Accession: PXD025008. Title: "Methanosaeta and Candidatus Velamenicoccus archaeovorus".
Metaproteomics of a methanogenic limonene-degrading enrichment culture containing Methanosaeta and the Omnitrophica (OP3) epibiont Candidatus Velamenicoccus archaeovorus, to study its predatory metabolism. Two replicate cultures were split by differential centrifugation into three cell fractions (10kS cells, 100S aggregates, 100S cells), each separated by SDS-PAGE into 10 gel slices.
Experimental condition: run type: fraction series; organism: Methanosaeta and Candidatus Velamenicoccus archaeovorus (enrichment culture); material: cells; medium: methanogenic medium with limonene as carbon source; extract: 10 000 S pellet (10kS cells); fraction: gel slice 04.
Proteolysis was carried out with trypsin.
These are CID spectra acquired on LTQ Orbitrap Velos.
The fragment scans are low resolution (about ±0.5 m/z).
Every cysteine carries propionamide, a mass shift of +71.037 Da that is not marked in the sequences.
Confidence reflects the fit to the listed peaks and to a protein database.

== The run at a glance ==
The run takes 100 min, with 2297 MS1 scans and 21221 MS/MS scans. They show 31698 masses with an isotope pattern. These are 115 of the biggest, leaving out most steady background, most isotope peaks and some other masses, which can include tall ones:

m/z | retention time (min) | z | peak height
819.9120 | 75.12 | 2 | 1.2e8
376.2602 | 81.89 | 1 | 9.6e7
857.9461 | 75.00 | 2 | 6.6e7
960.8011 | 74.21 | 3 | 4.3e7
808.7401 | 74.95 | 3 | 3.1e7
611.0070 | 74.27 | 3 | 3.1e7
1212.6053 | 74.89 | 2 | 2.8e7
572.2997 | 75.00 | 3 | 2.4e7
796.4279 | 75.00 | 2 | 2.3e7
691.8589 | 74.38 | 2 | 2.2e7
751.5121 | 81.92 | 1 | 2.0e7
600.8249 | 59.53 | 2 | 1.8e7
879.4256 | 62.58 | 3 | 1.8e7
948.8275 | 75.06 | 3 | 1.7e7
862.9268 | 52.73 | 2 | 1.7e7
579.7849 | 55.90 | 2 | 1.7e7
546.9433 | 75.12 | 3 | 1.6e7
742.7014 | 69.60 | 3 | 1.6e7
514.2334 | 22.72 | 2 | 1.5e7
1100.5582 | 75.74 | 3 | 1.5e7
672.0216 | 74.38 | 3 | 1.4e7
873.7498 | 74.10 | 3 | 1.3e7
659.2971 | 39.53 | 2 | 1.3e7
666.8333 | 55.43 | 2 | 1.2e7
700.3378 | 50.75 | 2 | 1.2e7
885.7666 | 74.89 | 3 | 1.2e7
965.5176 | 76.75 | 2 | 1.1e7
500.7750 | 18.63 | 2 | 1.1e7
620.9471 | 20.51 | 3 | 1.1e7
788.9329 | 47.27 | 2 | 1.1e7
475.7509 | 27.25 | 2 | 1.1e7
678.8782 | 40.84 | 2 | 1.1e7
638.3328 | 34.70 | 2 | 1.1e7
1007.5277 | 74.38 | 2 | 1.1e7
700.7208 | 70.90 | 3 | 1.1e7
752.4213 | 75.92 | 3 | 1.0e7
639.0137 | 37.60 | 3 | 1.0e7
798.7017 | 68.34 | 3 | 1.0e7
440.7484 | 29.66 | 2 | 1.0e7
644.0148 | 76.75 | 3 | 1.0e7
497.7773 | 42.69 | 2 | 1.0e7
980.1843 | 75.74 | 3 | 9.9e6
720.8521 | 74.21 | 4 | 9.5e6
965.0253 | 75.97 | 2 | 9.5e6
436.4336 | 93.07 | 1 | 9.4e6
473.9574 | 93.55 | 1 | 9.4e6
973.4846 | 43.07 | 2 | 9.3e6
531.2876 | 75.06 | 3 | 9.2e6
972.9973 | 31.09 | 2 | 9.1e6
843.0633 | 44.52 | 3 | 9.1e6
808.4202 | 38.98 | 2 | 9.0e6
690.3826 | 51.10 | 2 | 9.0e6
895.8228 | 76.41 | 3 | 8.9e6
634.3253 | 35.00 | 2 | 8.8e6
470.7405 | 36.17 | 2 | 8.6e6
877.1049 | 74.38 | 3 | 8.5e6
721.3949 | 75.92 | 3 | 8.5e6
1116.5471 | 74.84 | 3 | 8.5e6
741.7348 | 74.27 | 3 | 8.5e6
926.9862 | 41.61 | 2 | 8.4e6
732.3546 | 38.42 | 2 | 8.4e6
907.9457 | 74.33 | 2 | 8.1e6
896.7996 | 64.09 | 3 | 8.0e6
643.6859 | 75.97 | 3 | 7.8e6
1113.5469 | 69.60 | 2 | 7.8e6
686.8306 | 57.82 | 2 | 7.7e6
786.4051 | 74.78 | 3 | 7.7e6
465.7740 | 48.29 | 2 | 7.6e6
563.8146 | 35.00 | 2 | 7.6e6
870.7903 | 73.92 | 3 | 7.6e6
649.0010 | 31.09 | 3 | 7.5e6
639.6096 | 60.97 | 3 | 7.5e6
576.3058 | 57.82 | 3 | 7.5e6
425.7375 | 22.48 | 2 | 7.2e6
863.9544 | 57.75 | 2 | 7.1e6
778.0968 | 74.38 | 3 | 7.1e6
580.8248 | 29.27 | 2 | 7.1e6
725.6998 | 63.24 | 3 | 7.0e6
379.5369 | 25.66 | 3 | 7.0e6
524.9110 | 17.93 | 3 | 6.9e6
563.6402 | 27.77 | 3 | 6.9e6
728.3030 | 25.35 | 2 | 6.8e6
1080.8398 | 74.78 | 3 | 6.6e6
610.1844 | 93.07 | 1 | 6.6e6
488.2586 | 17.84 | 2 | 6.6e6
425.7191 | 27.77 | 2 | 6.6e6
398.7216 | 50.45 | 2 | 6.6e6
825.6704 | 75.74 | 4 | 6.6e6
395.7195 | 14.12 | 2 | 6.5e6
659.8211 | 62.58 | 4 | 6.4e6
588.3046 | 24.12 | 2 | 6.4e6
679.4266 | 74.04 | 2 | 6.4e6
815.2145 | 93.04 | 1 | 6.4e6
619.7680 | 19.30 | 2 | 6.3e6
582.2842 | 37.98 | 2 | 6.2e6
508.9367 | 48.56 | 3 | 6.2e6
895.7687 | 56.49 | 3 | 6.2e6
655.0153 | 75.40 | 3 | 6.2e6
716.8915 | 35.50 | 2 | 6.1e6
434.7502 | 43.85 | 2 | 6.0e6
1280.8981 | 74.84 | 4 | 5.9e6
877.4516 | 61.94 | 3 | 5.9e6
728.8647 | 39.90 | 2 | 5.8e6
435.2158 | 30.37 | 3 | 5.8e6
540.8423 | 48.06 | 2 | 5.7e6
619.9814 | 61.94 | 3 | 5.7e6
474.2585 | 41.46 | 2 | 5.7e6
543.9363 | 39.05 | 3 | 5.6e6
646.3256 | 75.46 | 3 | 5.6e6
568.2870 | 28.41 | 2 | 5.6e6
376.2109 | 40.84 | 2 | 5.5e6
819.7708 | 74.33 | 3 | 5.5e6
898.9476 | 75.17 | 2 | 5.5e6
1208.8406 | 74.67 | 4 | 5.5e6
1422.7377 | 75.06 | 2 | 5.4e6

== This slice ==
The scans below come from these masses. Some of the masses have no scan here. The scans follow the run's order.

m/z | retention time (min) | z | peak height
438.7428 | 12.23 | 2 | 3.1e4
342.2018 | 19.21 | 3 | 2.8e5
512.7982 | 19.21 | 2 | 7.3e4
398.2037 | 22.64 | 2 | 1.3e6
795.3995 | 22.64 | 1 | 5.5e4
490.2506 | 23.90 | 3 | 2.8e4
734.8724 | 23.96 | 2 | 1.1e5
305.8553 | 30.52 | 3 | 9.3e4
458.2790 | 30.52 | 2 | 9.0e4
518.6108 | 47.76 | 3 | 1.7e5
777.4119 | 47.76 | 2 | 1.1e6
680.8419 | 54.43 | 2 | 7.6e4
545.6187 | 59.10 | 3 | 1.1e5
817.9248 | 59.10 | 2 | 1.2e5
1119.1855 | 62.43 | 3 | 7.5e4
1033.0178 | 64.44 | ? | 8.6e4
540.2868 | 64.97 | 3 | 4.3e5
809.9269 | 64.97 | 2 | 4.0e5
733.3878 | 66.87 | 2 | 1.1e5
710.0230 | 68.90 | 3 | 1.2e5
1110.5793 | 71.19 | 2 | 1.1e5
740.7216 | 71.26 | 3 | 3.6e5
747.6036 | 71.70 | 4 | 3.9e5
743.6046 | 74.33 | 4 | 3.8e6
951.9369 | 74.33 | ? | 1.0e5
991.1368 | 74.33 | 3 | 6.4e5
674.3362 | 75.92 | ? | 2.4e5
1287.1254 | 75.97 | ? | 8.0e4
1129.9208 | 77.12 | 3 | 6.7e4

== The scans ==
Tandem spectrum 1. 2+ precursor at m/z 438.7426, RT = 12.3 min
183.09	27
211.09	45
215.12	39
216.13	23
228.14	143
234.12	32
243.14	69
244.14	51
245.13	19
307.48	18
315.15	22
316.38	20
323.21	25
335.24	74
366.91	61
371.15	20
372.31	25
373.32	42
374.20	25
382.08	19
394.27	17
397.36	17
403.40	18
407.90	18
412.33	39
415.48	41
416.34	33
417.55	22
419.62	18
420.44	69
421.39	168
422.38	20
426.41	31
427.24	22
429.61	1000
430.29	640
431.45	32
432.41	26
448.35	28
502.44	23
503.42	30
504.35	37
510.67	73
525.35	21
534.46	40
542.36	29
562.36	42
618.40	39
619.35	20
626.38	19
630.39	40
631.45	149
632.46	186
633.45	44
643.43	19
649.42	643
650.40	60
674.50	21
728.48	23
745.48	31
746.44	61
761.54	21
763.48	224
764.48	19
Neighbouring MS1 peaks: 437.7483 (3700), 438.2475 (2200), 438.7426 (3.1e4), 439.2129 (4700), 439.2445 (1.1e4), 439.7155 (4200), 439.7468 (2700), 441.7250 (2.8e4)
What each peak is: 211.09 (b2-NH3+), 228.14 (b2+), 234.12 (y2+), 315.15 (b3+), 335.24 (y3+), 429.61 (prec-H2O++), 448.35 (y4+), 525.35 (b5-NH3+), 542.36 (b5+), 562.36 (y5+), 631.45 (y6-H2O+), 632.46 (y6-NH3+), 633.45 (y6-NH3+ M+1), 643.43 (b6+), 649.42 (y6+), 650.40 (y6+ M+1), 745.48 (y7-H2O+), 746.44 (y7-NH3+), 763.48 (y7+), 764.48 (y7+ M+1)
Assignment: INSNITSK, high, 99%

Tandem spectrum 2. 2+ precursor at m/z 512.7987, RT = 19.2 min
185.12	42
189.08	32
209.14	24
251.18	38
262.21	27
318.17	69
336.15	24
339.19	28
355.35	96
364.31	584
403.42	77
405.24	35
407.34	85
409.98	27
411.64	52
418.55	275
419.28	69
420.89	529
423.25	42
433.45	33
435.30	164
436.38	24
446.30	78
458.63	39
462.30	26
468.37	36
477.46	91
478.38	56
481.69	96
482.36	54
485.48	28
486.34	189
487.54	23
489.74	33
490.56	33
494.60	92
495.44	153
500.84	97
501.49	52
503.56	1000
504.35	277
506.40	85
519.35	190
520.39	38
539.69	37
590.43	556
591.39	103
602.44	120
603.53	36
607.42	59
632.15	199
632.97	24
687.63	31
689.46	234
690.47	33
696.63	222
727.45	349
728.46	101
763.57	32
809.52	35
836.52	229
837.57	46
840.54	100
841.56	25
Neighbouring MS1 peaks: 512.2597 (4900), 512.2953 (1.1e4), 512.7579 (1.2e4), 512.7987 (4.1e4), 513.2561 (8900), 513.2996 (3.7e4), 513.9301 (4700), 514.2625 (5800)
What each peak is: 185.12 (b2+), 262.21 (y2+), 355.35 (y7-H2O++), 364.31 (y7++), 407.34 (a4+), 420.89 (y8++), 435.30 (b4+), 436.38 (b4+ M+1), 477.46 (y9++), 503.56 (prec-H2O++), 506.40 (b5+), 519.35 (y5+), 520.39 (y5+ M+1), 590.43 (y6+), 591.39 (y6+ M+1), 607.42 (b6+), 727.45 (y7+), 728.46 (y7+ M+1), 763.57 (b8+), 840.54 (y8+), 841.56 (y8+ M+1)
Assignment: ALLHATGVSR, high, 99%

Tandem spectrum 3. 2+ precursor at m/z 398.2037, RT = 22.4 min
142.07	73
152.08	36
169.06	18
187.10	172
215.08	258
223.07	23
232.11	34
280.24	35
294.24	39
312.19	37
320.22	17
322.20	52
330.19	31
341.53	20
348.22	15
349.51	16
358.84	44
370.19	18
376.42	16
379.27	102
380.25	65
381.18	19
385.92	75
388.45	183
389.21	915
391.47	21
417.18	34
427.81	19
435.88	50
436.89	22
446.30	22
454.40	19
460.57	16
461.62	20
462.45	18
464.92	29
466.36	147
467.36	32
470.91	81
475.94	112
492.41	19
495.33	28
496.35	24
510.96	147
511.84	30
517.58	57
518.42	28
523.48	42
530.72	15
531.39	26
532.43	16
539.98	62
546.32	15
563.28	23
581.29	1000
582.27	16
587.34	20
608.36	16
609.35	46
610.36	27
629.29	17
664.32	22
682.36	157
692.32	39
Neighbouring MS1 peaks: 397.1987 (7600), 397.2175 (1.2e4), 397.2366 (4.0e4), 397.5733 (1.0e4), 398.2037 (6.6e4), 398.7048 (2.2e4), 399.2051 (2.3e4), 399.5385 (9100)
What each peak is: 187.10 (a2+), 215.08 (b2+), 232.11 (y2+), 312.19 (b3-H2O+), 330.19 (b3+), 379.27 (y3+), 389.21 (prec-H2O++), 417.18 (b4+), 466.36 (y4+), 467.36 (y4+ M+1), 563.28 (y5-H2O+), 581.29 (y5+), 582.27 (y5+ M+1), 664.32 (y6-H2O+), 682.36 (y6+)
Assignment: LTDSFGR, high, 99%

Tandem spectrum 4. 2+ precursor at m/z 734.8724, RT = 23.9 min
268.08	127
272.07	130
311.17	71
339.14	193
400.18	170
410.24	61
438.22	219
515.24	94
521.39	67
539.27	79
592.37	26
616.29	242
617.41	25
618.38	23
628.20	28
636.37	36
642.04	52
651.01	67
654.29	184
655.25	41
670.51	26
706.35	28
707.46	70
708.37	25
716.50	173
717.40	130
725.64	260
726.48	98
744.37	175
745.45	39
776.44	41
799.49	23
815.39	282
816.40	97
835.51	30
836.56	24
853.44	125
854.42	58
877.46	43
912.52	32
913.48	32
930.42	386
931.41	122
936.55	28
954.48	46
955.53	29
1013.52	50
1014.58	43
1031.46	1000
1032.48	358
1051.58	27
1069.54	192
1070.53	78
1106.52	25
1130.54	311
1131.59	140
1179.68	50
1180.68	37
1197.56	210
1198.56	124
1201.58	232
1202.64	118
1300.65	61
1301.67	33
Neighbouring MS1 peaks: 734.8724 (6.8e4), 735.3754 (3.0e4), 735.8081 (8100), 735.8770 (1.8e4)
What each peak is: 268.08 (b3+), 272.07 (y2+), 311.17 (a4+), 339.14 (b4+), 400.18 (y3+), 410.24 (a5+), 438.22 (b5+), 515.24 (y4+), 521.39 (b6-H2O+), 539.27 (b6+), 616.29 (y5+), 617.41 (y5+ M+1), 636.37 (b7-H2O+), 651.01 (y12++), 654.29 (b7+), 655.25 (b7+ M+1), 707.46 (b8-H2O+), 725.64 (prec-H2O++), 744.37 (y6+), 745.45 (y6+ M+1), 815.39 (y7+), 816.40 (y7+ M+1), 835.51 (b9-H2O+), 853.44 (b9+), 854.42 (b9+ M+1), 912.52 (y8-H2O+), 930.42 (y8+), 931.41 (y8+ M+1), 936.55 (b10-H2O+), 954.48 (b10+), 955.53 (b10+ M+1), 1013.52 (y9-H2O+), 1031.46 (y9+), 1032.48 (y9+ M+1), 1051.58 (b11-H2O+), 1069.54 (b11+), 1070.53 (b11+ M+1), 1130.54 (y10+), 1131.59 (y10+ M+1), 1179.68 (b12-H2O+), 1197.56 (b12+), 1198.56 (b12+ M+1), 1201.58 (y11+), 1202.64 (y11+ M+1), 1300.65 (y12+), 1301.67 (y12+ M+1)
Assignment: PAVAVTDAQTDQPR, high, 99%

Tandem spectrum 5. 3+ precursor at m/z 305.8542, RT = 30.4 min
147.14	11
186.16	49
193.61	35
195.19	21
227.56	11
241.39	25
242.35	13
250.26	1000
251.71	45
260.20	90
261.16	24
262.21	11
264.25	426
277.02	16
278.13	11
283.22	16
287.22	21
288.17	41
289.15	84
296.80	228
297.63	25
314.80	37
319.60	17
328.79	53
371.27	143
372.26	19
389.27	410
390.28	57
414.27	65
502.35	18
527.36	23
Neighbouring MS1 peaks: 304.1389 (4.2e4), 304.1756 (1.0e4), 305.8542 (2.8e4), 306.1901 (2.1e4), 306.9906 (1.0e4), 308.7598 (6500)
What each peak is: 186.16 (b2+), 195.19 (y3++), 251.71 (y4++), 260.20 (y2+), 264.25 (b5++), 328.79 (b6++), 371.27 (y3-H2O+), 372.26 (y3-H2O+ M+1), 389.27 (y3+), 390.28 (y3+ M+1), 414.27 (b4+), 502.35 (y4+), 527.36 (b5+)
Assignment: GKDLLELK, high, 99%

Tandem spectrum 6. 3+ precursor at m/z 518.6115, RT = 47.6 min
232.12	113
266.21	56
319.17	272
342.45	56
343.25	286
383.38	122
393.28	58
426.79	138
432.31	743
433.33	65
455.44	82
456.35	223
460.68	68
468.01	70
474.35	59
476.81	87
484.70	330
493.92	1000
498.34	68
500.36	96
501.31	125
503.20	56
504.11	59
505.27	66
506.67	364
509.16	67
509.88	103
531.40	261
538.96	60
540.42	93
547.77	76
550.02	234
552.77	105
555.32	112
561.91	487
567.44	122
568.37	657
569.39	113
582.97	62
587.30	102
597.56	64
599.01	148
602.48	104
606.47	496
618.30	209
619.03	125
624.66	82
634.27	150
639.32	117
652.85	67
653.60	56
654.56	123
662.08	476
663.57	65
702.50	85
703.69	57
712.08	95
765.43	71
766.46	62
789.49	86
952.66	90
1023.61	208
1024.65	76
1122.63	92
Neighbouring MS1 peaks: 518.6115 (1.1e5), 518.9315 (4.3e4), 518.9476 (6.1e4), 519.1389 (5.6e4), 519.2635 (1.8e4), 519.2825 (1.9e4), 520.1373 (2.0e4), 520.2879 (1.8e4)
What each peak is: 232.12 (y2+), 266.21 (y5++), 319.17 (y3+), 432.31 (y4+), 433.33 (y4+ M+1), 468.01 (b9-H2O++), 476.81 (b9++), 493.92 (y10++), 503.20 (b10-H2O++), 531.40 (y5+), 561.91 (b11++), 568.37 (b5+), 569.39 (b5+ M+1), 599.01 (y12++), 602.48 (y6+), 618.30 (b12++), 652.85 (b13-H2O++), 654.56 (y13-H2O++), 662.08 (b13++), 663.57 (y13++), 712.08 (y14-H2O++), 766.46 (b7+), 952.66 (b9+), 1023.61 (b10+), 1024.65 (b10+ M+1), 1122.63 (b11+)
Assignment: IDEPIPTGEAVISGR, high, 99%

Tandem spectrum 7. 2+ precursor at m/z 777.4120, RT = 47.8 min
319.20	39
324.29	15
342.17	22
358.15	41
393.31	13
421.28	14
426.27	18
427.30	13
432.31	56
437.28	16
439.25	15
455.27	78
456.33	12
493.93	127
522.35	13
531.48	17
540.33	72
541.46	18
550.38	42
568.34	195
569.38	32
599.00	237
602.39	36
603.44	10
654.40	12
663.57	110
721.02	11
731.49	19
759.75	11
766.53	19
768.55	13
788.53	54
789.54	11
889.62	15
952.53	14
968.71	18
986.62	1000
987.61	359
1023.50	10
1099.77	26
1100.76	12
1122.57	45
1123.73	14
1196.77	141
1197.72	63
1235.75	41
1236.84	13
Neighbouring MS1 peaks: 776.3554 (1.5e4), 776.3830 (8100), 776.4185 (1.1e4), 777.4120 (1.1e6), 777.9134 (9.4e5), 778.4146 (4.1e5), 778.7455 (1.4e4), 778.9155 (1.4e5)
The same neutral mass as scan 6, at another charge and at about the same time. Recurring here: scan 6's b9+, b11+, y3+, y4+, y6+, y10++, y12++ and y13++.
What each peak is: 319.20 (y3+), 358.15 (b3+), 432.31 (y4+), 455.27 (b4+), 456.33 (b4+ M+1), 493.93 (y10++), 540.33 (a5+), 568.34 (b5+), 569.38 (b5+ M+1), 599.00 (y12++), 602.39 (y6+), 603.44 (y6+ M+1), 663.57 (y13++), 788.53 (y8+), 789.54 (y8+ M+1), 952.53 (b9+), 986.62 (y10+), 987.61 (y10+ M+1), 1099.77 (y11+), 1100.76 (y11+ M+1), 1122.57 (b11+), 1123.73 (b11+ M+1), 1196.77 (y12+), 1197.72 (y12+ M+1), 1235.75 (b12+), 1236.84 (b12+ M+1)
Assignment: IDEPIPTGEAVISGR, high, 99%

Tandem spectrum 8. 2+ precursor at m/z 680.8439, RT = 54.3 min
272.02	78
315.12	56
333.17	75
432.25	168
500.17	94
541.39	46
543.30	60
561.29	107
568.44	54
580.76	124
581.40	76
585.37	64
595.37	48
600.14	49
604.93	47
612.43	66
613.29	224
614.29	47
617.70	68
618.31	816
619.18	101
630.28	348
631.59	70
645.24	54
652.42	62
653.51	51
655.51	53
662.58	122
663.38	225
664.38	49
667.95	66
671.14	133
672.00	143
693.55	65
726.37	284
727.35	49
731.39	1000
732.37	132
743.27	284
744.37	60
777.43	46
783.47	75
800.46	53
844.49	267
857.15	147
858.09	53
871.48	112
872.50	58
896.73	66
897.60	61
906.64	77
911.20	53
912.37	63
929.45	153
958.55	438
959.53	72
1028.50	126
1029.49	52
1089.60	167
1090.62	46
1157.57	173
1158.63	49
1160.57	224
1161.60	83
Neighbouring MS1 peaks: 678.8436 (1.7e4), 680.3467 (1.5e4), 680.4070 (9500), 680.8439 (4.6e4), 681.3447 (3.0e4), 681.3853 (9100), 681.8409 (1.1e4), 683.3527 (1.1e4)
What each peak is: 272.02 (b3+), 315.12 (y3-H2O+), 333.17 (y3+), 432.25 (y4+), 500.17 (b5-NH3+), 543.30 (y5-H2O+), 561.29 (y5+), 580.76 (y11++), 612.43 (b6-H2O+), 613.29 (b6-NH3+), 614.29 (b6-NH3+ M+1), 618.31 (y6+), 619.18 (y6+ M+1), 630.28 (b6+), 672.00 (prec-H2O++), 726.37 (b7-NH3+), 727.35 (b7-NH3+ M+1), 731.39 (y7+), 732.37 (y7+ M+1), 743.27 (b7+), 744.37 (b7+ M+1), 783.47 (b8-NH3+), 800.46 (b8+), 844.49 (y8+), 912.37 (b9-NH3+), 929.45 (b9+), 958.55 (y9+), 959.53 (y9+ M+1), 1028.50 (b10+), 1029.49 (b10+ M+1), 1089.60 (y10+), 1090.62 (y10+ M+1), 1157.57 (b11+), 1158.63 (b11+ M+1), 1160.57 (y11+), 1161.60 (y11+ M+1)
Assignment: AEAMNILGEVEGK, high, 99%

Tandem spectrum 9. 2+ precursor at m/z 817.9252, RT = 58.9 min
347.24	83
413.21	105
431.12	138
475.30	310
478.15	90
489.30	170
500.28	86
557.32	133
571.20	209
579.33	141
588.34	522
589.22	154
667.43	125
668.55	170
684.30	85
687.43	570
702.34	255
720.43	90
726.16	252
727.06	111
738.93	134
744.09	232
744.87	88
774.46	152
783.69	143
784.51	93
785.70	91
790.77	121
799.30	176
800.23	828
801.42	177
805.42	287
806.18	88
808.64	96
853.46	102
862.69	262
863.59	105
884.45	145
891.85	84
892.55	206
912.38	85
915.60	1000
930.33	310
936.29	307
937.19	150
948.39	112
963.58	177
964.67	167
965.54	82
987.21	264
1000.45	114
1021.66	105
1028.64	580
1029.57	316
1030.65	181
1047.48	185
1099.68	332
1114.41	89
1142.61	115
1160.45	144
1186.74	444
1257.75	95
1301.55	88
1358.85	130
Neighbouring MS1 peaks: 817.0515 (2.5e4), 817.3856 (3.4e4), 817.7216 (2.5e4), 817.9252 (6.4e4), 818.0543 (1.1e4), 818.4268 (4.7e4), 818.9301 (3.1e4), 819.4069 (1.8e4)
What each peak is: 347.24 (y3+), 431.12 (b4-H2O+), 475.30 (y4+), 579.33 (a6+), 588.34 (y5+), 687.43 (y6+), 702.34 (b7-H2O+), 720.43 (b7+), 915.60 (y8+), 948.39 (b9+), 1028.64 (y9+), 1029.57 (y9+ M+1), 1047.48 (b10+), 1099.68 (y10+), 1142.61 (b11-H2O+), 1186.74 (y11+), 1257.75 (y12+), 1358.85 (y13+)
Assignment: EM[Oxidation]TASAIDIVIQTAR, high, 99%

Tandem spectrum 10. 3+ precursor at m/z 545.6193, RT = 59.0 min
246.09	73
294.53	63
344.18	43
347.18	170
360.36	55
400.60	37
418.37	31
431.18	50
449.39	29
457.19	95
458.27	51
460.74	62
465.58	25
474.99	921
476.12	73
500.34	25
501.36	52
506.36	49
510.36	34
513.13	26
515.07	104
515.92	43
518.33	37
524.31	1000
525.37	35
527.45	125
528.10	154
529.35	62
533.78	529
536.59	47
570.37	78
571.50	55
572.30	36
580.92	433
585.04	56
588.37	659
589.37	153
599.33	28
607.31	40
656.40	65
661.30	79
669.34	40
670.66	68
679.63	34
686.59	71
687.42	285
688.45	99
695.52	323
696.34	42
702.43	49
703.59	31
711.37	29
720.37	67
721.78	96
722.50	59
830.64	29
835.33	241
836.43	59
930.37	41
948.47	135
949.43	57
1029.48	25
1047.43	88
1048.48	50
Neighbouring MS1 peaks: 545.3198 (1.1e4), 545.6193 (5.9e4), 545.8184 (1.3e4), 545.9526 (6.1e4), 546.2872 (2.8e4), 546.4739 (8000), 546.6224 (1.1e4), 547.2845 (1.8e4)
The same neutral mass as scan 9, in a different charge state and at about the same time. Shared peaks include scan 9's b7+, b9+, b10+, y3+, y5+ and y6+.
What each peak is: 246.09 (y2+), 347.18 (y3+), 431.18 (b4-H2O+), 457.19 (y4-H2O+), 474.99 (b9++), 515.07 (y9++), 524.31 (b10++), 570.37 (y5-H2O+), 580.92 (b11++), 588.37 (y5+), 589.37 (y5+ M+1), 607.31 (b6+), 669.34 (y6-H2O+), 687.42 (y6+), 688.45 (y6+ M+1), 695.52 (b13++), 720.37 (b7+), 721.78 (b14-H2O++), 835.33 (b8+), 836.43 (b8+ M+1), 930.37 (b9-H2O+), 948.47 (b9+), 949.43 (b9+ M+1), 1029.48 (b10-H2O+), 1047.43 (b10+), 1048.48 (b10+ M+1)
Assignment: EM[Oxidation]TASAIDIVIQTAR, high, 99%

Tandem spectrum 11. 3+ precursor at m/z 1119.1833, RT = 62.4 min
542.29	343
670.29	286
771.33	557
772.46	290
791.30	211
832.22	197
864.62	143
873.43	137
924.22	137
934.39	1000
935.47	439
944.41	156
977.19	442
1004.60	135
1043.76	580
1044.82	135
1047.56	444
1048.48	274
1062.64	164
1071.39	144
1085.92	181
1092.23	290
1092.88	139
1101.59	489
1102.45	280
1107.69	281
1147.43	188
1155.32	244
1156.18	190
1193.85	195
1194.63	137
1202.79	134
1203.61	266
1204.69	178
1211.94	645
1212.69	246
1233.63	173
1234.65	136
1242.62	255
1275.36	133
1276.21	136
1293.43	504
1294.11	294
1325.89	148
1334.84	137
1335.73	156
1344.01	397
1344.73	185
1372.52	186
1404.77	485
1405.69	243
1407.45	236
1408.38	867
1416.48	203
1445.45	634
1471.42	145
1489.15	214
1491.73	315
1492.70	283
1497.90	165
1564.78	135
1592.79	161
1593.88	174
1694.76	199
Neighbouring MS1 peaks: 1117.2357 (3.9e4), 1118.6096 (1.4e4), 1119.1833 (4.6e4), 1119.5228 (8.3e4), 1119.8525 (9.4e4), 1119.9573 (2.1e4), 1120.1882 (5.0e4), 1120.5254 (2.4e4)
What each peak is: none made
Assignment: unassigned

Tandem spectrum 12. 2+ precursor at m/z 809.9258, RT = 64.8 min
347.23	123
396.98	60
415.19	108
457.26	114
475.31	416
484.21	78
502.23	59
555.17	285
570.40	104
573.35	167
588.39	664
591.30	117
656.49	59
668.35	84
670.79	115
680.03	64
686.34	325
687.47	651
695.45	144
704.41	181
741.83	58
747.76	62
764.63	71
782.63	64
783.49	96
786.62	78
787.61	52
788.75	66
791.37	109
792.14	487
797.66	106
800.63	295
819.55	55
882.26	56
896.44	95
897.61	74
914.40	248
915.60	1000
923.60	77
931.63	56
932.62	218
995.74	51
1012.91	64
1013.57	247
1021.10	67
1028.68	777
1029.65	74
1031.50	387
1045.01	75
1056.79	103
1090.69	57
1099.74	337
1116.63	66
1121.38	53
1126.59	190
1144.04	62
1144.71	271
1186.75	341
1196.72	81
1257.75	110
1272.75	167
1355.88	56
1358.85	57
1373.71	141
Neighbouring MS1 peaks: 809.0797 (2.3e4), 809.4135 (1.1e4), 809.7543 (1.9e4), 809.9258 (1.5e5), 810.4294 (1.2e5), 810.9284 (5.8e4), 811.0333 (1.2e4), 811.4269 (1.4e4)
Relative to scan 9, the neutral mass is about 16.00 Da lighter. Recurring here: that scan's y5+, y6+, y8+, y9+, y10+, y11+, y12+ and y13+. Moved by the same mass: that scan's b7+ to 704.41, b9+ to 932.62, b10+ to 1031.50.
What each peak is: 347.23 (y3+), 415.19 (b4-H2O+), 457.26 (y4-H2O+), 475.31 (y4+), 502.23 (b5-H2O+), 570.40 (y5-H2O+), 573.35 (b6-H2O+), 588.39 (y5+), 591.30 (b6+), 680.03 (y13++), 686.34 (b7-H2O+), 687.47 (y6+), 704.41 (b7+), 782.63 (y7-H2O+), 783.49 (y7-NH3+), 800.63 (y7+), 819.55 (b8+), 914.40 (b9-H2O+), 915.60 (y8+), 932.62 (b9+), 1013.57 (b10-H2O+), 1028.68 (y9+), 1029.65 (y9+ M+1), 1031.50 (b10+), 1099.74 (y10+), 1116.63 (a11+), 1126.59 (b11-H2O+), 1144.71 (b11+), 1186.75 (y11+), 1257.75 (y12+), 1272.75 (b12+), 1355.88 (b13-H2O+), 1358.85 (y13+), 1373.71 (b13+)
Assignment: EMTASAIDIVIQTAR, high, 99%

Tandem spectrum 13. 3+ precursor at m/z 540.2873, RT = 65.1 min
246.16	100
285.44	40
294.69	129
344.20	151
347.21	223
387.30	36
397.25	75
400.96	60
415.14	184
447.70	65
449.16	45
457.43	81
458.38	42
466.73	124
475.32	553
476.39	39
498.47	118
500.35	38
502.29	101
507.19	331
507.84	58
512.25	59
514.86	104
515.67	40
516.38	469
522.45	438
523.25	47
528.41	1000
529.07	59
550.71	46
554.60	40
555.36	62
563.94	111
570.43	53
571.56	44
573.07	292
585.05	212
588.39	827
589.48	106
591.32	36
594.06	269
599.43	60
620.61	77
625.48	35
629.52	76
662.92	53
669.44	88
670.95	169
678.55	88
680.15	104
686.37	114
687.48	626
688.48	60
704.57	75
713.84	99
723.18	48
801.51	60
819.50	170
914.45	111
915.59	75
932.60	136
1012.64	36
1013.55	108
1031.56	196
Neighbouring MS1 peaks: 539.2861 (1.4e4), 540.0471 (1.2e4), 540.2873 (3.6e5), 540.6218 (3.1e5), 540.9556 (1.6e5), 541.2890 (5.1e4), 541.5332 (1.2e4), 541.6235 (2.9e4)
The same neutral mass as scan 12, in a different charge state and at about the same time. Recurring here: scan 12's b8+, b9+, b10+, y3+, y4+, y5+, y6+ and y13++.
What each peak is: 246.16 (y2+), 294.69 (y5++), 347.21 (y3+), 400.96 (y7++), 415.14 (b4-H2O+), 466.73 (b9++), 475.32 (y4+), 476.39 (y4+ M+1), 502.29 (b5-H2O+), 507.19 (b10-H2O++), 514.86 (y9++), 516.38 (b10++), 563.94 (b11-H2O++), 570.43 (y5-H2O+), 573.07 (b11++), 585.05 (y11-H2O++), 588.39 (y5+), 589.48 (y5+ M+1), 591.32 (b6+), 594.06 (y11++), 629.52 (y12++), 669.44 (y6-H2O+), 670.95 (y13-H2O++), 678.55 (b13-H2O++), 680.15 (y13++), 686.37 (b7-H2O+), 687.48 (y6+), 688.48 (y6+ M+1), 819.50 (b8+), 914.45 (b9-H2O+), 932.60 (b9+), 1013.55 (b10-H2O+), 1031.56 (b10+)
Assignment: EMTASAIDIVIQTAR, high, 99%

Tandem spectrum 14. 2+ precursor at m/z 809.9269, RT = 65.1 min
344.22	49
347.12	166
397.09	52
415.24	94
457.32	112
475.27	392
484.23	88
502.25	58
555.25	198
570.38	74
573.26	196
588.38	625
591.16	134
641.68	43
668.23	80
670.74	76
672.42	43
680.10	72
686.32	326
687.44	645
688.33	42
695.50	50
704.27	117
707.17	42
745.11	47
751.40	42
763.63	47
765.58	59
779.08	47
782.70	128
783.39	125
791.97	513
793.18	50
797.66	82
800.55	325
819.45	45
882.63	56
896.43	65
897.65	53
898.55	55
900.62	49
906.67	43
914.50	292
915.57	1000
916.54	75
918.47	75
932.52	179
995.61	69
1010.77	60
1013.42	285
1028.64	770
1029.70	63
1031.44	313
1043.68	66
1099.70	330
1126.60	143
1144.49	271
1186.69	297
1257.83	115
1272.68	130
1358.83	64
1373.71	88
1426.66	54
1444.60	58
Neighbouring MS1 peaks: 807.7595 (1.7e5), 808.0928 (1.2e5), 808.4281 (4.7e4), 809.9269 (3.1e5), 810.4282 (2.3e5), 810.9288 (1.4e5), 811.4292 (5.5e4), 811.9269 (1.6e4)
Same neutral mass as scan 13, in a different charge state and at about the same time. Recurring here: scan 13's b8+, b9+, b10+, y3+, y4+, y5+, y6+ and y13++.
What each peak is: 344.22 (b3-H2O+), 347.12 (y3+), 415.24 (b4-H2O+), 457.32 (y4-H2O+), 475.27 (y4+), 502.25 (b5-H2O+), 570.38 (y5-H2O+), 573.26 (b6-H2O+), 588.38 (y5+), 591.16 (b6+), 680.10 (y13++), 686.32 (b7-H2O+), 687.44 (y6+), 688.33 (y6+ M+1), 704.27 (b7+), 800.55 (y7+), 819.45 (b8+), 898.55 (y8-NH3+), 914.50 (b9-H2O+), 915.57 (y8+), 916.54 (y8+ M+1), 932.52 (b9+), 1010.77 (y9-H2O+), 1013.42 (b10-H2O+), 1028.64 (y9+), 1029.70 (y9+ M+1), 1031.44 (b10+), 1099.70 (y10+), 1126.60 (b11-H2O+), 1144.49 (b11+), 1186.69 (y11+), 1257.83 (y12+), 1272.68 (b12+), 1358.83 (y13+), 1373.71 (b13+), 1426.66 (b14-H2O+)
Assignment: EMTASAIDIVIQTAR, high, 99%

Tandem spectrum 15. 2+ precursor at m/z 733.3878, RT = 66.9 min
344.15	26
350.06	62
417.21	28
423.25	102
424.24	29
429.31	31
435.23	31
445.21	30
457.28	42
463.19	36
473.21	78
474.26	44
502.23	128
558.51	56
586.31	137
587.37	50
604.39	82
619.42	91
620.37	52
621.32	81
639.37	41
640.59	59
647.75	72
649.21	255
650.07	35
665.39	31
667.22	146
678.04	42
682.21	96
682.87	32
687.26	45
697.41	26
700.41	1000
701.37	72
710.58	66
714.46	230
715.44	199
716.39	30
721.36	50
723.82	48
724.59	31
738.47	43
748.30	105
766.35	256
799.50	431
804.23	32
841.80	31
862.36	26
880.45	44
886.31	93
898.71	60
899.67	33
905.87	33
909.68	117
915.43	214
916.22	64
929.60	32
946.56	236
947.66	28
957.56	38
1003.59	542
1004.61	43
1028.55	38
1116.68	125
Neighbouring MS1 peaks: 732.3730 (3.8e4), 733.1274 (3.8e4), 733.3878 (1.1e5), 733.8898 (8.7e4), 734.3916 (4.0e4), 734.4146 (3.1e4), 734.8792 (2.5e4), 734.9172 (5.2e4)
What each peak is: 350.06 (b3+), 435.23 (a4+), 445.21 (b4-H2O+), 463.19 (b4+), 502.23 (b5-H2O+), 586.31 (y5-NH3+), 587.37 (y5-NH3+ M+1), 639.37 (a6+), 667.22 (b6+), 700.41 (y6+), 701.37 (y6+ M+1), 748.30 (b7-H2O+), 766.35 (b7+), 799.50 (y7+), 929.60 (y8-NH3+), 946.56 (y8+), 947.66 (y8+ M+1), 1003.59 (y9+), 1004.61 (y9+ M+1), 1116.68 (y10+)
Assignment: EGYLGFVPDTVLR, high, 99%

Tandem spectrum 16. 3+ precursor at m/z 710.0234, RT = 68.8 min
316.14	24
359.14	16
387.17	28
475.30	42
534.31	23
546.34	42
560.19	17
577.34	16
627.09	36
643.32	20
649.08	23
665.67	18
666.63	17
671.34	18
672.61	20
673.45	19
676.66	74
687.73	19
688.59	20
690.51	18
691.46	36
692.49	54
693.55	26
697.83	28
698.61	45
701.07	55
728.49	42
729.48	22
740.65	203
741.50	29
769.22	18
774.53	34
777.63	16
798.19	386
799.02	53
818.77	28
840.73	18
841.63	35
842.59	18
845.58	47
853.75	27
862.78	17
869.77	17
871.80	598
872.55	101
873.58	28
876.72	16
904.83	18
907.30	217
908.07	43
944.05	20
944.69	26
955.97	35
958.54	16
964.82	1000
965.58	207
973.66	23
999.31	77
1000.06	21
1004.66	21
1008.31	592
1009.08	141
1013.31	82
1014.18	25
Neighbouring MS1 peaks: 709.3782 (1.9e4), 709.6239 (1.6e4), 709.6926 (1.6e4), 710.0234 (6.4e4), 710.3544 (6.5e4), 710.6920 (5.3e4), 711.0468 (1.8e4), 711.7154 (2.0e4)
What each peak is: 316.14 (b3+), 387.17 (b4+), 534.31 (b5+), 627.09 (y11++), 676.66 (y12++), 740.65 (y14++), 798.19 (y15++), 871.80 (y16++), 907.30 (y17++), 964.82 (y18++), 1008.31 (y19++)
Assignment: ISDAFDGAVSDVSDRVFSIK, fairly high, 90%

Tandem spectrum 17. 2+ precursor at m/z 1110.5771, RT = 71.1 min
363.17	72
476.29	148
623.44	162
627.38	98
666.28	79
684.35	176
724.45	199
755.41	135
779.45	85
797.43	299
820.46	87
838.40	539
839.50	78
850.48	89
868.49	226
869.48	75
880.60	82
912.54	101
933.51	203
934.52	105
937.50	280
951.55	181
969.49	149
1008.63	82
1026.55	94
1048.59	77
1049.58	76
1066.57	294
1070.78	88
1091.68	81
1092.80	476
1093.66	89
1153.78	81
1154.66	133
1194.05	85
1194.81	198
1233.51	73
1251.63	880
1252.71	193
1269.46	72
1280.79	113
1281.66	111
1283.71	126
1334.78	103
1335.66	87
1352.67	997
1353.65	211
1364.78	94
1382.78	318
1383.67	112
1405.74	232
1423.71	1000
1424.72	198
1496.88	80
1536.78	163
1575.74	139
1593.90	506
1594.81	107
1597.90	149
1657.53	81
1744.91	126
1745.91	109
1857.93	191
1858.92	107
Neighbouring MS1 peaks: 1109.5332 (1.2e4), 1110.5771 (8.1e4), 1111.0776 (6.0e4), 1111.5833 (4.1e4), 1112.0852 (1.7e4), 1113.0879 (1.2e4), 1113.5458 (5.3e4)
What each peak is: 363.17 (y3+), 476.29 (y4+), 623.44 (y5+), 627.38 (b6+), 666.28 (b7-H2O+), 684.35 (b7+), 724.45 (y6+), 779.45 (b8-H2O+), 797.43 (b8+), 820.46 (y7-H2O+), 838.40 (y7+), 839.50 (y7+ M+1), 850.48 (b9-H2O+), 868.49 (b9+), 869.48 (b9+ M+1), 880.60 (y17-H2O++), 937.50 (y8+), 951.55 (b10-H2O+), 969.49 (b10+), 1008.63 (b11-H2O+), 1026.55 (b11+), 1048.59 (y9-H2O+), 1066.57 (y9+), 1154.66 (b12+), 1233.51 (y11-H2O+), 1251.63 (y11+), 1252.71 (y11+ M+1), 1283.71 (b13+), 1352.67 (y12+), 1353.65 (y12+ M+1), 1364.78 (b14-H2O+), 1382.78 (b14+), 1383.67 (b14+ M+1), 1405.74 (y13-H2O+), 1423.71 (y13+), 1424.72 (y13+ M+1), 1496.88 (b15+), 1536.78 (y14+), 1593.90 (y15+), 1594.81 (y15+ M+1), 1597.90 (b16+), 1744.91 (b17+), 1745.91 (b17+ M+1), 1857.93 (b18+), 1858.92 (b18+ M+1)
Assignment: IAEEALGLATGQEVNTFLTSR, high, 99%

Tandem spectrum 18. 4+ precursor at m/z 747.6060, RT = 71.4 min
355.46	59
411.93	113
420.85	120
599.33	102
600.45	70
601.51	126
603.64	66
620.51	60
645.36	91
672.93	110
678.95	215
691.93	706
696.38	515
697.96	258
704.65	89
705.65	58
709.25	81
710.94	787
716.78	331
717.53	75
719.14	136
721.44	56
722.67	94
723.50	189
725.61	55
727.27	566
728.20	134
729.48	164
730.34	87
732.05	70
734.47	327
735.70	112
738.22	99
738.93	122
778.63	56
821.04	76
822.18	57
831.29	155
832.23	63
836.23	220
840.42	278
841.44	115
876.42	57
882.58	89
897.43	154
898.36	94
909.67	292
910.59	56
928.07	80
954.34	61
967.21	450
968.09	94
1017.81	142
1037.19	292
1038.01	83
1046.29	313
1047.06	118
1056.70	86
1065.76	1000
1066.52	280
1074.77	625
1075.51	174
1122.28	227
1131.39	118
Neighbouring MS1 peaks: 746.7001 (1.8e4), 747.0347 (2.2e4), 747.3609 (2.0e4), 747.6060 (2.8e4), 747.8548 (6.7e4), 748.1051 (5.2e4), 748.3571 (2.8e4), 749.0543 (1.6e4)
What each peak is: 420.85 (b8++), 599.33 (b6+), 678.95 (y17+++), 697.96 (y18+++), 709.25 (b7-H2O+), 716.78 (b14++), 721.44 (y12++), 723.50 (y6+), 727.27 (b7+), 728.20 (b7+ M+1), 778.63 (y13++), 836.23 (y14++), 840.42 (b8+), 841.44 (b8+ M+1), 897.43 (b9+), 898.36 (b9+ M+1), 909.67 (y15++), 954.34 (b10+), 967.21 (y16++), 1017.81 (y17++), 1037.19 (y18-H2O++), 1046.29 (y18++), 1074.77 (y19++), 1131.39 (y20++)
Assignment: STHGDTQLGGTDM[Oxidation]DNTLIDYIATEFKK, fairly high, 90%

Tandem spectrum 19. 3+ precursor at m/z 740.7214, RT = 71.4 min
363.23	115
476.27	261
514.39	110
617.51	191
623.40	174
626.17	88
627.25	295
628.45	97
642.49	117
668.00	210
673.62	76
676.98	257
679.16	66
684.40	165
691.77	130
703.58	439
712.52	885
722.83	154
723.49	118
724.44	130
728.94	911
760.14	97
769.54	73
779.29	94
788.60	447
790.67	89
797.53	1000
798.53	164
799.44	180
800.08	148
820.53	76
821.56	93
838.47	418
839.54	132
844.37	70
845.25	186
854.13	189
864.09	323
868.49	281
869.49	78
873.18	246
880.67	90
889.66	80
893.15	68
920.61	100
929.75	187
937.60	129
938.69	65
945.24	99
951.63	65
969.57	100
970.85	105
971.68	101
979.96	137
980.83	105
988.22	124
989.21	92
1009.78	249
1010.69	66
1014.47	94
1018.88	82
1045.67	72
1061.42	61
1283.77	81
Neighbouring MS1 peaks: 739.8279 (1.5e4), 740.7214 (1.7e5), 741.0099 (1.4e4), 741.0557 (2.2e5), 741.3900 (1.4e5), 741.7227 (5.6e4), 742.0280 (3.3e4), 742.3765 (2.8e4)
Same neutral mass as scan 17, in a different charge state and at about the same time. The peaks in common include that scan's b10+, b13+, y3+, y4+, y5+, y6+, y7+ and y8+.
What each peak is: 363.23 (y3+), 476.27 (y4+), 617.51 (y11-H2O++), 623.40 (y5+), 627.25 (b6+), 628.45 (b6+ M+1), 642.49 (b13++), 668.00 (y12-H2O++), 676.98 (y12++), 684.40 (b7+), 703.58 (y13-H2O++), 712.52 (y13++), 724.44 (y6+), 788.60 (y15-H2O++), 790.67 (b16-H2O++), 797.53 (y15++ or b8+), 799.44 (b16++), 820.53 (y7-H2O+), 838.47 (y7+), 839.54 (y7+ M+1), 854.13 (y16++), 864.09 (b17-H2O++), 868.49 (b9+), 869.49 (b9+ M+1), 873.18 (b17++), 880.67 (y17-H2O++), 889.66 (y17++), 929.75 (b18++), 937.60 (y8+), 938.69 (y8+ M+1), 951.63 (b10-H2O+), 969.57 (b10+), 979.96 (b19++), 1018.88 (y19++), 1283.77 (b13+)
Assignment: IAEEALGLATGQEVNTFLTSR, high, 99%

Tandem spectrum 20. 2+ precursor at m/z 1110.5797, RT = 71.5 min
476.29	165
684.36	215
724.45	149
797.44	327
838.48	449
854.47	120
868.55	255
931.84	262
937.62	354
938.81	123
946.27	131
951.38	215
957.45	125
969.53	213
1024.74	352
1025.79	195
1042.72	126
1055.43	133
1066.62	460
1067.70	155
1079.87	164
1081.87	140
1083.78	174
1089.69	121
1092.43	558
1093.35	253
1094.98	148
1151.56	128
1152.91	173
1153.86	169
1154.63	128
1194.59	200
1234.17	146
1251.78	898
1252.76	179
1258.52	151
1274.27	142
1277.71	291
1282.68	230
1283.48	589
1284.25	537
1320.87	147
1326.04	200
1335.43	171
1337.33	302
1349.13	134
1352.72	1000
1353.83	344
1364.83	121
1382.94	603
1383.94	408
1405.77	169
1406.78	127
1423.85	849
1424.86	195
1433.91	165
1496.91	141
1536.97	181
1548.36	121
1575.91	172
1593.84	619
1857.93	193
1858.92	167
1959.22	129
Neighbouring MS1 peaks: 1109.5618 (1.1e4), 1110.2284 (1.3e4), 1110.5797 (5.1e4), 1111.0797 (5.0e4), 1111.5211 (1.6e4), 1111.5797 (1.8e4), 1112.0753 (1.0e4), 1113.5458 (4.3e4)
Same neutral mass as scan 19, at another charge and at about the same time. Shared peaks include scan 19's b7+, b9+, b10+, y4+, y6+, y7+ and y8+.
What each peak is: 476.29 (y4+), 684.36 (b7+), 724.45 (y6+), 797.44 (b8+), 838.48 (y7+), 868.55 (b9+), 937.62 (y8+), 938.81 (y8+ M+1), 969.53 (b10+), 1066.62 (y9+), 1067.70 (y9+ M+1), 1194.59 (y10+), 1251.78 (y11+), 1252.76 (y11+ M+1), 1352.72 (y12+), 1353.83 (y12+ M+1), 1364.83 (b14-H2O+), 1382.94 (b14+), 1383.94 (b14+ M+1), 1405.77 (y13-H2O+), 1423.85 (y13+), 1424.86 (y13+ M+1), 1496.91 (b15+), 1536.97 (y14+), 1575.91 (y15-H2O+), 1593.84 (y15+), 1857.93 (b18+), 1858.92 (b18+ M+1)
Assignment: IAEEALGLATGQEVNTFLTSR, high, 99%

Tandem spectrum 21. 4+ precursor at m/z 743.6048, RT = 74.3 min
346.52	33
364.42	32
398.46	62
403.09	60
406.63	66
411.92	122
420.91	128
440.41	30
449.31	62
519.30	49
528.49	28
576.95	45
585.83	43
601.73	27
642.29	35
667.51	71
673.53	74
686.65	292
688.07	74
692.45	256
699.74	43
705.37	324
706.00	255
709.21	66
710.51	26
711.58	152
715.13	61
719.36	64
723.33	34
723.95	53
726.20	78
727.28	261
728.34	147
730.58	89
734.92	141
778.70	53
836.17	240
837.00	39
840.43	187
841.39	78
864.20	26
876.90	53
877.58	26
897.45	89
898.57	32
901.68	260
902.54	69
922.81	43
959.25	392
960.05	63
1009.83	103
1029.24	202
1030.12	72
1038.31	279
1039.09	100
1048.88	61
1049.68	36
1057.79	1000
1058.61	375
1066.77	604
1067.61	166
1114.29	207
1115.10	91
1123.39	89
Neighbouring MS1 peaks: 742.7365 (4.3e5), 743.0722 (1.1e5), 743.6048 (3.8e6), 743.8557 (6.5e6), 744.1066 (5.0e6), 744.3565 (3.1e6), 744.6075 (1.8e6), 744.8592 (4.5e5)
Against scan 18, this peptide measures about 16.00 Da lighter. Shared peaks include scan 18's b7+, b8+, b8++, b9+ and y6+. Moved by the same mass, divided by the ion's charge: scan 18's y15++ to 901.68, y16++ to 959.25, y17++ to 1009.83, y18+++ to 692.45, y19++ to 1066.77.
What each peak is: 420.91 (b8++), 692.45 (y18+++), 705.37 (y19-H2O+++ or y6-H2O+), 711.58 (y19+++), 723.33 (y6+), 727.28 (b7+), 728.34 (b7+ M+1), 836.17 (y7+ or y14++), 840.43 (b8+), 841.39 (b8+ M+1), 897.45 (b9+), 898.57 (b9+ M+1), 901.68 (y15++), 959.25 (y16++), 1009.83 (y17++), 1038.31 (b11-NH3+ or y18++), 1066.77 (y19++), 1123.39 (y20++)
Assignment: STHGDTQLGGTDMDNTLIDYIATEFKK, fairly high, 90%

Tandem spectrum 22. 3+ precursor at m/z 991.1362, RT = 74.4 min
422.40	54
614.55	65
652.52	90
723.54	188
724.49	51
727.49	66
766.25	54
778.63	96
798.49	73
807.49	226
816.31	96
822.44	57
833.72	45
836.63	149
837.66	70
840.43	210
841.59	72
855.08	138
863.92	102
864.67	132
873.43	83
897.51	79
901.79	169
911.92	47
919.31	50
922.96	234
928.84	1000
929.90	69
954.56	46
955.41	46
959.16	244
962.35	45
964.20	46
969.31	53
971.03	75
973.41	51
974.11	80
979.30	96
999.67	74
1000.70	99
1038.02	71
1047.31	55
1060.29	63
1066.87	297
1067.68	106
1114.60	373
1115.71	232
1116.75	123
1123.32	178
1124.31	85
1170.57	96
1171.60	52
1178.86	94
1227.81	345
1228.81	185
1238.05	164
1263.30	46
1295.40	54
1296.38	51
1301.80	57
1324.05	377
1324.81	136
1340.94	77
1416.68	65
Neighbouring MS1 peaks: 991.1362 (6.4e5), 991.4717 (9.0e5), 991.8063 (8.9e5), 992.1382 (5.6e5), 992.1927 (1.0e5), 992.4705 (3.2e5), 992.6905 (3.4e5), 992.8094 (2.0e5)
The same neutral mass as scan 21, at another charge and at about the same time. The peaks in common include scan 21's b7+, b8+, b9+, y6+, y15++, y16++, y19++ and y20++.
What each peak is: 422.40 (y3+), 614.55 (y10++), 652.52 (y5+), 723.54 (y6+), 724.49 (y6+ M+1), 727.49 (b7+), 766.25 (b15++), 778.63 (y13++), 807.49 (b16-H2O++), 816.31 (b16++), 822.44 (b8-H2O+), 836.63 (y7+), 837.66 (y7+ M+1), 840.43 (b8+), 841.59 (b8+ M+1), 863.92 (b17-H2O++ or y23+++), 897.51 (b9+), 901.79 (y15++), 928.84 (y25+++), 954.56 (b10+), 959.16 (y16++), 999.67 (y8+), 1000.70 (y17-H2O++), 1038.02 (y18++), 1066.87 (y19++), 1114.60 (y9+), 1115.71 (y9+ M+1), 1123.32 (y20++), 1170.57 (b12+), 1171.60 (b12+ M+1), 1227.81 (y10+), 1228.81 (y10+ M+1), 1238.05 (y22++), 1295.40 (y23++), 1301.80 (b13+), 1324.05 (y24++), 1340.94 (y11+), 1416.68 (b14+)
Assignment: STHGDTQLGGTDMDNTLIDYIATEFKK, high, 99%

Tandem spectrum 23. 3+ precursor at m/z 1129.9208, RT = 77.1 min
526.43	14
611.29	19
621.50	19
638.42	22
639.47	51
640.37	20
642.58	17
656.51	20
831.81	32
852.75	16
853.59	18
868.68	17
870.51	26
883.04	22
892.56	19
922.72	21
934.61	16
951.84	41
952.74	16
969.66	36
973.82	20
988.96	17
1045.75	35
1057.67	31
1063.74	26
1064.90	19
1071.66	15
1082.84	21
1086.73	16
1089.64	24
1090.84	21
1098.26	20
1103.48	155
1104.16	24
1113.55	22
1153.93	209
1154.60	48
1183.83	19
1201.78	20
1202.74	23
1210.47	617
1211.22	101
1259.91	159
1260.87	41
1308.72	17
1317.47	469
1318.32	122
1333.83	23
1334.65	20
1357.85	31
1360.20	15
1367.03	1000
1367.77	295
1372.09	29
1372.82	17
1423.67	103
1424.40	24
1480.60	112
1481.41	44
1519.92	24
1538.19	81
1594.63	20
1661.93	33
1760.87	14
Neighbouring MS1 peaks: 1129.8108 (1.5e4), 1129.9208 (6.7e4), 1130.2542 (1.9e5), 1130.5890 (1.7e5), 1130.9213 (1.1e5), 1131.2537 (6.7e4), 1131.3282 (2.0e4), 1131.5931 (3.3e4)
What each peak is: 638.42 (b6-H2O+), 639.47 (b6-NH3+), 640.37 (b6-NH3+ M+1), 831.81 (y16++), 870.51 (b8+), 969.66 (b9+), 1045.75 (y20++), 1082.84 (b10+), 1089.64 (y10+), 1103.48 (y21++), 1153.93 (y22++), 1202.74 (y11+), 1210.47 (y23++), 1259.91 (y24++), 1317.47 (y25++), 1333.83 (y12+), 1334.65 (y12+ M+1), 1357.85 (y26-H2O++), 1367.03 (y26++), 1423.67 (y27++), 1480.60 (y28++), 1519.92 (y14+), 1538.19 (y29++), 1594.63 (y30++), 1661.93 (y16+)
Assignment: VTLDNIVDVITDETVVAAGEMITAEKAEALEK, high, 99%

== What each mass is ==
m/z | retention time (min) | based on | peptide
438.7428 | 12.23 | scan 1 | INSNITSK
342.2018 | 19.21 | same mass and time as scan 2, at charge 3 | ALLHATGVSR
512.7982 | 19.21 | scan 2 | ALLHATGVSR
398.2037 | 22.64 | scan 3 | LTDSFGR
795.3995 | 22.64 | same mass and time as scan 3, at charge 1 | LTDSFGR
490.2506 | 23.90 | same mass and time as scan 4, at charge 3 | PAVAVTDAQTDQPR
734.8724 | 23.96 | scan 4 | PAVAVTDAQTDQPR
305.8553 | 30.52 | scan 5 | GKDLLELK
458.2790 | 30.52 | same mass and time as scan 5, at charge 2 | GKDLLELK
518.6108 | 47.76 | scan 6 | IDEPIPTGEAVISGR
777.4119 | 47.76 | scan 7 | IDEPIPTGEAVISGR
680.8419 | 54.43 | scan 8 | AEAMNILGEVEGK
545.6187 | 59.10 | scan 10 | EM[Oxidation]TASAIDIVIQTAR
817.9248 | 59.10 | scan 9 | EM[Oxidation]TASAIDIVIQTAR
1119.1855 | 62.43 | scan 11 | unknown
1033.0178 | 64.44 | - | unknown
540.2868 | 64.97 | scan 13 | EMTASAIDIVIQTAR
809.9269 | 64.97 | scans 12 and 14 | EMTASAIDIVIQTAR
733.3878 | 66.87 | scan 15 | EGYLGFVPDTVLR
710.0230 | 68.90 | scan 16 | ISDAFDGAVSDVSDRVFSIK
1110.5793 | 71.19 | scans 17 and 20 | IAEEALGLATGQEVNTFLTSR
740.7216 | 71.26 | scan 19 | IAEEALGLATGQEVNTFLTSR
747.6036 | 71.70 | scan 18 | STHGDTQLGGTDM[Oxidation]DNTLIDYIATEFKK
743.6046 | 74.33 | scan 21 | STHGDTQLGGTDMDNTLIDYIATEFKK
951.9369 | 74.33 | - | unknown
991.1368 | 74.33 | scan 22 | STHGDTQLGGTDMDNTLIDYIATEFKK
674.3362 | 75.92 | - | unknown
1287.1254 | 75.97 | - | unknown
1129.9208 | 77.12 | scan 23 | VTLDNIVDVITDETVVAAGEMITAEKAEALEK